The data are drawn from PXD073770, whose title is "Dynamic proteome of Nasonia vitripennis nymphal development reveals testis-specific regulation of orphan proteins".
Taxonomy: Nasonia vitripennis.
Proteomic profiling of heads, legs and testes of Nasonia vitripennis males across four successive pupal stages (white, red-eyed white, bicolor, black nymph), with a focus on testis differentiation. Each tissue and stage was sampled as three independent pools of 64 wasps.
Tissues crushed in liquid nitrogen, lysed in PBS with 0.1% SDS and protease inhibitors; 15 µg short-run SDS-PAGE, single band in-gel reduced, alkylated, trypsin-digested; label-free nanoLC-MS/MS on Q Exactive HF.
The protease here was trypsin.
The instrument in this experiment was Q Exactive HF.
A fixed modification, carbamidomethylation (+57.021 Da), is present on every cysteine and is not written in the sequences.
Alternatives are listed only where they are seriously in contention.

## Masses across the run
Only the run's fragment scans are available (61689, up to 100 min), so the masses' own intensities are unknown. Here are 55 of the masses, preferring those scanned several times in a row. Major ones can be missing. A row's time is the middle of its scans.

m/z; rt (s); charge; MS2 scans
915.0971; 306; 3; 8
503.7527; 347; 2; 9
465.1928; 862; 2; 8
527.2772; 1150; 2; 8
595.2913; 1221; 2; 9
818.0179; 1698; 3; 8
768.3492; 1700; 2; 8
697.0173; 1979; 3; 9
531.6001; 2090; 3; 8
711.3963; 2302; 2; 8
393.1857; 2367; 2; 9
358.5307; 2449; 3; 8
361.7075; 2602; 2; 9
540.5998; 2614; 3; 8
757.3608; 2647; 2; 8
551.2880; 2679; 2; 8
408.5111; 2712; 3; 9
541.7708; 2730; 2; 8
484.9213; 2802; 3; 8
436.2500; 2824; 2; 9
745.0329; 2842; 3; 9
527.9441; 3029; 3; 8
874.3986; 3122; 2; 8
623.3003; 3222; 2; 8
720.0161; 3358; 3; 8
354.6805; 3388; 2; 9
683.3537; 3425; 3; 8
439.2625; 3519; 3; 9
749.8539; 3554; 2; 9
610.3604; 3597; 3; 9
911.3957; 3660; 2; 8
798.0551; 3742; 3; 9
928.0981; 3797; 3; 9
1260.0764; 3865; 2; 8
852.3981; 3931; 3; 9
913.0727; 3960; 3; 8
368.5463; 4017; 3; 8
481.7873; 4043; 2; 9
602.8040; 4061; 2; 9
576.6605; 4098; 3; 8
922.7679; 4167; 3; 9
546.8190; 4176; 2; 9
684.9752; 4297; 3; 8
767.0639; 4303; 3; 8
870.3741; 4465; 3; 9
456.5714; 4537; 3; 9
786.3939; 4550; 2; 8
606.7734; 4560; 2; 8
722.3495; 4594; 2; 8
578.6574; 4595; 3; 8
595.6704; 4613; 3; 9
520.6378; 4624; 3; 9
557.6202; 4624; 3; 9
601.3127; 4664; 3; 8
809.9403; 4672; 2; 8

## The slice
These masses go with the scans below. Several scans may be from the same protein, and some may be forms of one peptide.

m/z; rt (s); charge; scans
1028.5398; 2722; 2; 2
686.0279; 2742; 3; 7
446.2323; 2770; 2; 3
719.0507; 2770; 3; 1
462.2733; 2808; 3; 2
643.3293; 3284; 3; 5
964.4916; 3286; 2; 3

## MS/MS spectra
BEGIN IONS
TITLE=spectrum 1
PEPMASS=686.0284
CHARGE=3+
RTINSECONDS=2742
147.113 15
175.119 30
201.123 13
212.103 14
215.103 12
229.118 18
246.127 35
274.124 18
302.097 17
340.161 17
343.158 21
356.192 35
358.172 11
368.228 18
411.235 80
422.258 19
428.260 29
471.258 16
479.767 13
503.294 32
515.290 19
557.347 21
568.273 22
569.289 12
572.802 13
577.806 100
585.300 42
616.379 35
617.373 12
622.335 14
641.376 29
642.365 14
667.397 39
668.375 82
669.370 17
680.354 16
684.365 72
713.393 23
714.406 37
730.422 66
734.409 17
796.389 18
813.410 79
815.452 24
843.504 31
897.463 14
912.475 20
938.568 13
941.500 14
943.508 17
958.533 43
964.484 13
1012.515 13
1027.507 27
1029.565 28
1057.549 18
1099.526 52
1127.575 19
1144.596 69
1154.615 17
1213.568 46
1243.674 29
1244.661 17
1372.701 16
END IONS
Candidate: KNDINVEVDADLNLNNKK (confidence 0.99)
Protein: Apolipophorins (100120378, A0A7M7G5E8)
Matched peaks: {"y1": 147.113, "y4": 503.294, "y5": 616.379, "y6": 730.422, "y7": 843.504, "y7++": 422.258, "y8": 958.533, "y8++": 479.767, "y9": 1029.565, "y9++": 515.290, "y10": 1144.596, "y10++": 572.802, "y11": 1243.674, "y11++": 622.335, "y12": 1372.701, "y17++": 964.484, "b3": 358.172, "b4": 471.258, "b5": 585.300, "b6": 684.365, "b7": 813.410, "b8": 912.475, "b9": 1027.507, "b11": 1213.568, "y6-NH3": 713.393, "y8-NH3": 941.500, "y10-NH3": 1127.575, "b3-H2O": 340.161, "b5-NH3": 568.273, "b7-NH3": 796.389, "prec-NH3+++": 680.354, "internal-DI-CO": 201.123, "internal-VD": 215.103, "internal-DI": 229.118, "internal-DAD": 302.097}
Likely also present: FAPNQTPELVEK [z=2] - y6 714.406, y7 815.452, y8 943.508, y9 1057.549

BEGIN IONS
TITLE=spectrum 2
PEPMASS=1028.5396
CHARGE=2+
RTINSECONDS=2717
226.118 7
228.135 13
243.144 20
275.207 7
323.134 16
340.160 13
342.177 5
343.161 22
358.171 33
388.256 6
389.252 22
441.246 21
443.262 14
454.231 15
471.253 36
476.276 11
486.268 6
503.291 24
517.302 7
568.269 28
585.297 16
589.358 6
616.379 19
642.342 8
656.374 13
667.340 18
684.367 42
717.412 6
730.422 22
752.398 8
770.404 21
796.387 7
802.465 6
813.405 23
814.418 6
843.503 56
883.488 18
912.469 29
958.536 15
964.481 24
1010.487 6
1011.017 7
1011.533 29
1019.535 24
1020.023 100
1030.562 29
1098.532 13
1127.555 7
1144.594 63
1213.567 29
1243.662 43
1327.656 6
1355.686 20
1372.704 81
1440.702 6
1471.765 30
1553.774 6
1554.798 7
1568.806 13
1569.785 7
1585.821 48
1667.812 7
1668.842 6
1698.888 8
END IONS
The same neutral mass as scan 1, in a different charge state and at about the same time. The peaks in common include that scan's y5, y6, y7, y8, y10, y11, y12 and y17++.
Candidate: KNDINVEVDADLNLNNKK (confidence 0.99)
Protein: Apolipophorins (100120378, A0A7M7G5E8)
Matched peaks: {"y2": 275.207, "y3": 389.252, "y4": 503.291, "y5": 616.379, "y6": 730.422, "y7": 843.503, "y8": 958.536, "y10": 1144.594, "y11": 1243.662, "y12": 1372.704, "y13": 1471.765, "y14": 1585.821, "y15": 1698.888, "y17++": 964.481, "b2": 243.144, "b3": 358.171, "b4": 471.253, "b5": 585.297, "b6": 684.367, "b7": 813.405, "b8": 912.469, "b10": 1098.532, "b11": 1213.567, "b13": 1440.702, "b14": 1553.774, "b15": 1667.812, "y4-NH3": 486.268, "y10-NH3": 1127.555, "y12-NH3": 1355.686, "y14-NH3": 1568.806, "b2-NH3": 226.118, "b3-H2O": 340.160, "b4-NH3": 454.231, "b5-NH3": 568.269, "b6-NH3": 667.340, "b7-NH3": 796.387, "b9-NH3": 1010.487, "a4": 443.262, "a6": 656.374, "prec-H2O++": 1019.535, "prec-NH3++": 1020.023, "internal-IN": 228.135, "internal-NLN": 342.177, "internal-NDI": 343.161}

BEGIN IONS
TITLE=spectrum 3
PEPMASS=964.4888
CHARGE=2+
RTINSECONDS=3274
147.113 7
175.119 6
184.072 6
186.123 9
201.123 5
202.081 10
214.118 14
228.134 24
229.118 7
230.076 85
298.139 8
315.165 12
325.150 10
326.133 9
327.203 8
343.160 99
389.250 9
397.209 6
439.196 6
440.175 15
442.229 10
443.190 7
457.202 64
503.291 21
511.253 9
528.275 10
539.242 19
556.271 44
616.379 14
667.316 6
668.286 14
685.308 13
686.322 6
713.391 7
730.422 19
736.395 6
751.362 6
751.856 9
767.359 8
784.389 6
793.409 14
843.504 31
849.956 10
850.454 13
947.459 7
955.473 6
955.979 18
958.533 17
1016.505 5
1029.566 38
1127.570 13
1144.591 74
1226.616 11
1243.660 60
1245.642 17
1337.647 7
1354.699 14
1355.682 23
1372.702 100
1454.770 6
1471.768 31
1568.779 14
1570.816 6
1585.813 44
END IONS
Compared with scan 1, this peptide measures about 128.10 Da lighter. The peaks in common include that scan's y5, y6, y7, y8, y9, y10, y11 and y12. Moved by the same mass: that scan's b3 to 230.076 (b2 here), b4 to 343.160 (b3 here), b5 to 457.202 (b4 here), b6 to 556.271 (b5 here), b7 to 685.308 (b6 here).
Candidate: NDINVEVDADLNLNNKK (confidence 0.99)
Protein: Apolipophorins (100120378, A0A7M7G5E8)
Matched peaks: {"y1": 147.113, "y3": 389.250, "y4": 503.291, "y5": 616.379, "y6": 730.422, "y7": 843.504, "y8": 958.533, "y9": 1029.566, "y10": 1144.591, "y11": 1243.660, "y12": 1372.702, "y13": 1471.768, "y13++": 736.395, "y14": 1585.813, "y14++": 793.409, "y15++": 849.956, "b2": 230.076, "b3": 343.160, "b4": 457.202, "b5": 556.271, "b6": 685.308, "b7": 784.389, "y6-NH3": 713.391, "y10-NH3": 1127.570, "y12-H2O": 1354.699, "y12-NH3": 1355.682, "y14-NH3": 1568.779, "b3-H2O": 325.150, "b3-NH3": 326.133, "b4-H2O": 439.196, "b4-NH3": 440.175, "b5-NH3": 539.242, "b6-NH3": 668.286, "b7-NH3": 767.359, "a2": 202.081, "a3": 315.165, "a5": 528.275, "prec-H2O++": 955.473, "prec-NH3++": 955.979, "internal-NV-CO": 186.123, "internal-DI-CO": 201.123, "internal-NV": 214.118, "internal-IN": 228.134, "internal-DI": 229.118, "internal-INV": 327.203, "internal-DINV": 442.229, "y15++ 13C": 850.454}

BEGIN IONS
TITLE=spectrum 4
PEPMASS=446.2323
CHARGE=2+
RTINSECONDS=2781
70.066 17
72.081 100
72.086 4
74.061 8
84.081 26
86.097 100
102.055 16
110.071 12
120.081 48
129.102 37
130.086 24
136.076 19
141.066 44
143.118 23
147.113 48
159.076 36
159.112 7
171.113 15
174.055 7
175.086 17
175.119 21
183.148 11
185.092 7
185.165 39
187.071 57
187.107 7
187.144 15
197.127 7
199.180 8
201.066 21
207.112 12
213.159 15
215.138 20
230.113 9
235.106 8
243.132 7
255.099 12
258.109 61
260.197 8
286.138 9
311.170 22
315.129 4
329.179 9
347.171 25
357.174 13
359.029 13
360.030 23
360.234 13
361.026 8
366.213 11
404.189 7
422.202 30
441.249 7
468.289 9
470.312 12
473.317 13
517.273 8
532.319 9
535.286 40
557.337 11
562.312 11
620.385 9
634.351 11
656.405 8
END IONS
Candidate: ADAVIGW[+31.9898]K (confidence 0.90)
Protein: Apolipophorins (100120378, A0A7M7G5E8)
Matched peaks: {"y1": 147.113, "y3": 422.202, "y4": 535.286, "y5": 634.351, "b2": 187.071, "b3": 258.109, "b4": 357.174, "y1-H2O": 129.102, "y1-NH3": 130.086, "y2-H2O": 347.171, "y3-H2O": 404.189, "y4-H2O": 517.273, "a2": 159.076, "a3": 230.113, "a4": 329.179, "internal-AV-CO": 143.118, "internal-AV": 171.113, "internal-VI-CO": 185.165, "internal-VI": 213.159, "internal-DAV": 286.138, "imm V": 72.081, "imm K-NH3": 84.081, "imm L/I": 86.097}

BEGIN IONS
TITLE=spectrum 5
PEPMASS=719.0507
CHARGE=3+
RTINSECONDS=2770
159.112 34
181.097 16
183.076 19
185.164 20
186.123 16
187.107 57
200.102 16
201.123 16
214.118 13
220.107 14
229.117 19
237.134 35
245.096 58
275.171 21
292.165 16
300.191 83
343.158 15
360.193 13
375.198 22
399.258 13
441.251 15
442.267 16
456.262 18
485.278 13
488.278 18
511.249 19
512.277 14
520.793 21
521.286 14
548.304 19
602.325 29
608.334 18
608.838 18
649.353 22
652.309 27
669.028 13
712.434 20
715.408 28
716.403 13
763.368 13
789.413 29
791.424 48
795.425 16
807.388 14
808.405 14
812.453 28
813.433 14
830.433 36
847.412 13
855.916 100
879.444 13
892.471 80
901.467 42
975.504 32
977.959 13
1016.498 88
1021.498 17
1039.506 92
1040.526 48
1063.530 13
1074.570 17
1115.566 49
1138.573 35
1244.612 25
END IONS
Candidate: VKKNDINVEVDADLNLNNK (confidence 0.99)
Protein: Apolipophorins (100120378, A0A7M7G5E8)
Matched peaks: {"y3": 375.198, "y4": 488.278, "y5": 602.325, "y6": 715.408, "y7": 830.433, "y8": 901.467, "y9": 1016.498, "y10": 1115.566, "y11": 1244.612, "b7": 812.453, "b8++": 456.262, "b9++": 520.793, "b7-NH3": 795.425, "b9-NH3++": 512.277, "internal-NDI": 343.158}
Likely also present: SVLVM[+15.9949]TAATSLNSK [z=2] - b2 187.107, b3 300.191, b4 399.258, y5 548.304, y6 649.353, b8 789.413, y8 791.424, y9 892.471, y10 1039.506, y11 1138.573

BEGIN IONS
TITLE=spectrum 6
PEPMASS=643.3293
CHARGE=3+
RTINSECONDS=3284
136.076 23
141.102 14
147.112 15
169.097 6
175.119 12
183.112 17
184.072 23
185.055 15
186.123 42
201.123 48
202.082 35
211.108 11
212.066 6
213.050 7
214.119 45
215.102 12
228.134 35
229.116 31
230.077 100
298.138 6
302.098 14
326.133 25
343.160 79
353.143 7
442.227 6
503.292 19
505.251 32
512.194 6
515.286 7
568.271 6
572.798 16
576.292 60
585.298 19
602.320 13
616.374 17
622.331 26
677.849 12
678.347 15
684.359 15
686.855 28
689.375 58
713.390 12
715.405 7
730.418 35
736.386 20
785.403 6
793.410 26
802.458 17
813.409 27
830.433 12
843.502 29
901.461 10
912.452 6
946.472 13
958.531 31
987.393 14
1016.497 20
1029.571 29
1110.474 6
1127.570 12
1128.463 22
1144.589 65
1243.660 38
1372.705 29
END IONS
Same neutral mass as scan 3, at another charge and at about the same time. The peaks in common include that scan's y7, y8, y9, y10, y11, y12, y13++ and y14++.
Candidate: NDINVEVDADLNLNNKK (confidence 0.99)
Protein: Apolipophorins (100120378, A0A7M7G5E8)
Matched peaks: {"y1": 147.112, "y4": 503.292, "y5": 616.374, "y6": 730.418, "y7": 843.502, "y8": 958.531, "y9": 1029.571, "y9++": 515.286, "y10": 1144.589, "y10++": 572.798, "y11": 1243.660, "y11++": 622.331, "y12": 1372.705, "y12++": 686.855, "y13++": 736.386, "y14++": 793.410, "b2": 230.077, "b3": 343.160, "y6-NH3": 713.390, "y10-NH3": 1127.570, "y12-H2O++": 677.849, "y12-NH3++": 678.347, "b2-H2O": 212.066, "b2-NH3": 213.050, "b3-NH3": 326.133, "a2": 202.082, "internal-NV-CO": 186.123, "internal-DI-CO": 201.123, "internal-NV": 214.119, "internal-VD": 215.102, "internal-IN": 228.134, "internal-DI": 229.116, "internal-DAD": 302.098, "internal-DINV": 442.227}

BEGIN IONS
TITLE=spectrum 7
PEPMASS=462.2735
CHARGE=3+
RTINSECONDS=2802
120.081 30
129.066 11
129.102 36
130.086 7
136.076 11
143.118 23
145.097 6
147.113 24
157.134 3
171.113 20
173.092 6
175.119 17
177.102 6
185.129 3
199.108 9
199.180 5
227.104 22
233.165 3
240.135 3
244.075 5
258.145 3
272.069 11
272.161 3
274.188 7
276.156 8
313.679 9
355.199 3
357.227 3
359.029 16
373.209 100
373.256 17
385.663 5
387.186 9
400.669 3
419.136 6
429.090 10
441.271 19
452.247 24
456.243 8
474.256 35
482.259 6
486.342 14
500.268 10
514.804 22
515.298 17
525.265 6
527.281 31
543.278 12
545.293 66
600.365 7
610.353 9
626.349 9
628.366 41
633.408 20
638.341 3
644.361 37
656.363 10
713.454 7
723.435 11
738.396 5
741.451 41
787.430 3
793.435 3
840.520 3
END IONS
Candidate: IKLDTGLVATPEK (confidence 0.99)
Protein: Apolipophorins (100120378, A0A7M7G5E8)
Matched peaks: {"y1": 147.113, "y2": 276.156, "y3": 373.209, "y4": 474.256, "y5": 545.293, "y6": 644.361, "b6": 628.366, "b7": 741.451, "b8": 840.520, "y1-H2O": 129.102, "y1-NH3": 130.086, "y2-H2O": 258.145, "y3-H2O": 355.199, "y4-H2O": 456.243, "y5-H2O": 527.281, "y6-H2O": 626.349, "y6-H2O++": 313.679, "b6-H2O": 610.353, "b7-H2O": 723.435, "a7": 713.454, "internal-GL-CO": 143.118, "internal-AT-CO": 145.097, "internal-GL": 171.113, "internal-AT": 173.092, "internal-TP": 199.108, "internal-PE": 227.104, "internal-TGL": 272.161, "internal-LDTG": 387.186}
Likely also present: QCFIVVR [z=2] - y1 175.119, y2 274.188, y3 373.256, y4 486.342, y5 633.408, y6 793.435

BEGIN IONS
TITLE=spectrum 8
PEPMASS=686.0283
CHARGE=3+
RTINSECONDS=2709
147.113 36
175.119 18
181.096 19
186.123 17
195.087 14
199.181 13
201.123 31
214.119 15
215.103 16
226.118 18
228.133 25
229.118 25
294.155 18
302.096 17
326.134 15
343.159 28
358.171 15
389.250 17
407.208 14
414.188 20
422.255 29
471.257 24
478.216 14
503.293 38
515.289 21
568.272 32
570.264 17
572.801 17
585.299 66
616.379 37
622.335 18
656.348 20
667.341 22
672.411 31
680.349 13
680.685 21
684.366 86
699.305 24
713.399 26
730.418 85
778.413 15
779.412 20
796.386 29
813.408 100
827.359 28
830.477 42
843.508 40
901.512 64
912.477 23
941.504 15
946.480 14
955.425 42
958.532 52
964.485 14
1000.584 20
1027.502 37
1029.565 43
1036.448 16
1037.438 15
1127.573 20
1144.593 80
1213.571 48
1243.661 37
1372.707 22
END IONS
The same precursor as scan 1. The peaks in common include scan 1's y9, y9++, y10, y10++, y11, y11++, y12 and y17++.
Candidate: KNDINVEVDADLNLNNKK (confidence 0.99)
Protein: Apolipophorins (100120378, A0A7M7G5E8)
Matched peaks: {"y1": 147.113, "y3": 389.250, "y4": 503.293, "y5": 616.379, "y6": 730.418, "y7": 843.508, "y7++": 422.255, "y8": 958.532, "y9": 1029.565, "y9++": 515.289, "y10": 1144.593, "y10++": 572.801, "y11": 1243.661, "y11++": 622.335, "y12": 1372.707, "y17++": 964.485, "b3": 358.171, "b4": 471.257, "b5": 585.299, "b6": 684.366, "b7": 813.408, "b7++": 407.208, "b8": 912.477, "b9": 1027.502, "b11": 1213.571, "y6-NH3": 713.399, "y8-NH3": 941.504, "y10-NH3": 1127.573, "b2-NH3": 226.118, "b5-NH3": 568.272, "b6-NH3": 667.341, "b7-NH3": 796.386, "b17-H2O++": 946.480, "prec-NH3+++": 680.349, "internal-NV-CO": 186.123, "internal-DI-CO": 201.123, "internal-NV": 214.119, "internal-VD": 215.103, "internal-IN": 228.133, "internal-DI": 229.118, "internal-DAD": 302.096, "internal-NDI": 343.159, "prec-NH3+++ 13C": 680.685}

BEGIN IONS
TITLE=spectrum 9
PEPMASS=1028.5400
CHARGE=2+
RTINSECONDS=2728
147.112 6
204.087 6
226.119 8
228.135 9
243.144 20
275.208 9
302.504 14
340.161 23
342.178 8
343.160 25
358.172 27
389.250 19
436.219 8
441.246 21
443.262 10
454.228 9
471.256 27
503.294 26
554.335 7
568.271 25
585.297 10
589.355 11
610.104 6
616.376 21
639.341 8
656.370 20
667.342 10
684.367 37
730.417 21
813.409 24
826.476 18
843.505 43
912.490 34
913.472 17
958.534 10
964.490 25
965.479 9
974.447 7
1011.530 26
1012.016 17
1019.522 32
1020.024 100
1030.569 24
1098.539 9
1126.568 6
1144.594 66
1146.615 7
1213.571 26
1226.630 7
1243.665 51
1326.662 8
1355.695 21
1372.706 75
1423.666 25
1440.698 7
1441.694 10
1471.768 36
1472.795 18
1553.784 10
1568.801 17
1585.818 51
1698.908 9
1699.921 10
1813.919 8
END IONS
Same precursor as scan 2 and at about the same time. Recurring here: scan 2's y8, y10, y11, y12, y13, y14, y15 and y17++.
Candidate: KNDINVEVDADLNLNNKK (confidence 0.99)
Protein: Apolipophorins (100120378, A0A7M7G5E8)
Matched peaks: {"y1": 147.112, "y2": 275.208, "y3": 389.250, "y4": 503.294, "y5": 616.376, "y6": 730.417, "y7": 843.505, "y8": 958.534, "y10": 1144.594, "y11": 1243.665, "y12": 1372.706, "y13": 1471.768, "y14": 1585.818, "y15": 1698.908, "y16": 1813.919, "y17++": 964.490, "b2": 243.144, "b3": 358.172, "b4": 471.256, "b5": 585.297, "b6": 684.367, "b7": 813.409, "b10": 1098.539, "b11": 1213.571, "b12": 1326.662, "b13": 1440.698, "b14": 1553.784, "y7-NH3": 826.476, "y11-NH3": 1226.630, "y12-NH3": 1355.695, "y14-NH3": 1568.801, "b2-NH3": 226.119, "b3-H2O": 340.161, "b4-NH3": 454.228, "b5-NH3": 568.271, "b6-NH3": 667.342, "b13-NH3": 1423.666, "a4": 443.262, "a6": 656.370, "prec-H2O++": 1019.522, "prec-NH3++": 1020.024, "internal-IN": 228.135, "internal-NLN": 342.178, "internal-NDI": 343.160, "b13 13C": 1441.694, "y15 13C": 1699.921}

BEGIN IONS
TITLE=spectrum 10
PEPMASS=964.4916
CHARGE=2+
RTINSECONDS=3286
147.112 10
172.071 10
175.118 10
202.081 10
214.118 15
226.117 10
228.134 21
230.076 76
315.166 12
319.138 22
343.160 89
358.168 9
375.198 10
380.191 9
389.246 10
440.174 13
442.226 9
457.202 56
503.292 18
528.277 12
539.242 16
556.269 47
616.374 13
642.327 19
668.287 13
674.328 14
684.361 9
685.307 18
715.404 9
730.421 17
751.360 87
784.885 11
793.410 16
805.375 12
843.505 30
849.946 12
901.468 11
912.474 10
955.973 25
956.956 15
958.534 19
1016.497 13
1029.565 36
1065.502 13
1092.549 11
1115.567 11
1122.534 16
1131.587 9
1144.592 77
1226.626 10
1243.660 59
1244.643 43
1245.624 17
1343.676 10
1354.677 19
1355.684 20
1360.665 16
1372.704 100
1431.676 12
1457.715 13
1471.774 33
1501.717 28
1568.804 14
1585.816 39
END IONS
Candidate: unidentified
Some peaks fit a peptide that may have been co-isolated: NDINVEVDADLNLNNKK [z=2] - y1 147.112, b2 230.076, b3 343.160, b4 457.202, y4 503.292, b5 556.269, y5 616.374, y6 730.421, y7 843.505, y8 958.534, y9 1029.565, y10 1144.592, y11 1243.660, y12 1372.704, y13 1471.774, y14 1585.816

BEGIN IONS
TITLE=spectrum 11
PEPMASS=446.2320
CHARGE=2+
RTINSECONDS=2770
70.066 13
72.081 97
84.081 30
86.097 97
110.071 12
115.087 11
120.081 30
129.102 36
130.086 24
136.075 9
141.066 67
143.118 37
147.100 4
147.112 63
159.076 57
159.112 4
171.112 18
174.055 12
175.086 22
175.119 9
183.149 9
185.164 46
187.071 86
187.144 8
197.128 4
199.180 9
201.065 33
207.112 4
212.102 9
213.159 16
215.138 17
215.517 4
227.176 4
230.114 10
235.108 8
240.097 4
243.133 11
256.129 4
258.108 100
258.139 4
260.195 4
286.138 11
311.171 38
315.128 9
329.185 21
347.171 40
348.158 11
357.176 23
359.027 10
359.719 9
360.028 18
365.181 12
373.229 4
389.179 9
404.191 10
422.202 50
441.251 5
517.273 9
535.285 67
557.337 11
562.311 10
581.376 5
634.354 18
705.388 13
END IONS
The same precursor as scan 4 and at about the same time. Shared peaks include that scan's b2, b3, b4, y1, y3, y4 and y5.
Candidate: ADAVIGW[+31.9898]K (confidence 0.90)
Protein: Apolipophorins (100120378, A0A7M7G5E8)
Matched peaks: {"y1": 147.112, "y2": 365.181, "y3": 422.202, "y4": 535.285, "y5": 634.354, "y6": 705.388, "b2": 187.071, "b3": 258.108, "b4": 357.176, "y1-H2O": 129.102, "y1-NH3": 130.086, "y2-H2O": 347.171, "y2-NH3": 348.158, "y3-H2O": 404.191, "y4-H2O": 517.273, "b3-H2O": 240.097, "a2": 159.076, "a3": 230.114, "internal-AV-CO": 143.118, "internal-AV": 171.112, "internal-VI-CO": 185.164, "internal-VI": 213.159, "internal-DAV": 286.138, "internal-IGW[+31.9898]": 389.179, "imm V": 72.081, "imm K-NH3": 84.081, "imm L/I": 86.097}

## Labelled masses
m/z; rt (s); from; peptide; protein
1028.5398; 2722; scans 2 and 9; KNDINVEVDADLNLNNKK; Apolipophorins (A0A7M7G5E8)
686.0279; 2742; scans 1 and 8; KNDINVEVDADLNLNNKK; Apolipophorins (A0A7M7G5E8)
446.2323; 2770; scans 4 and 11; ADAVIGW[+31.9898]K; Apolipophorins (A0A7M7G5E8)
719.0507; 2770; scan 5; VKKNDINVEVDADLNLNNK; Apolipophorins (A0A7M7G5E8)
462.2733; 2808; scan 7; IKLDTGLVATPEK; Apolipophorins (A0A7M7G5E8)
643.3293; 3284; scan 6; NDINVEVDADLNLNNKK; Apolipophorins (A0A7M7G5E8)
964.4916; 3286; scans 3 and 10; NDINVEVDADLNLNNKK; Apolipophorins (A0A7M7G5E8)

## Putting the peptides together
- Scans 1, 2, 3, 4, 5, 6, 7, 8, 9 and 11: 5 peptides of Apolipophorins (100120378, A0A7M7G5E8). These scans cover residues 1357-1397 of its 3385 residues.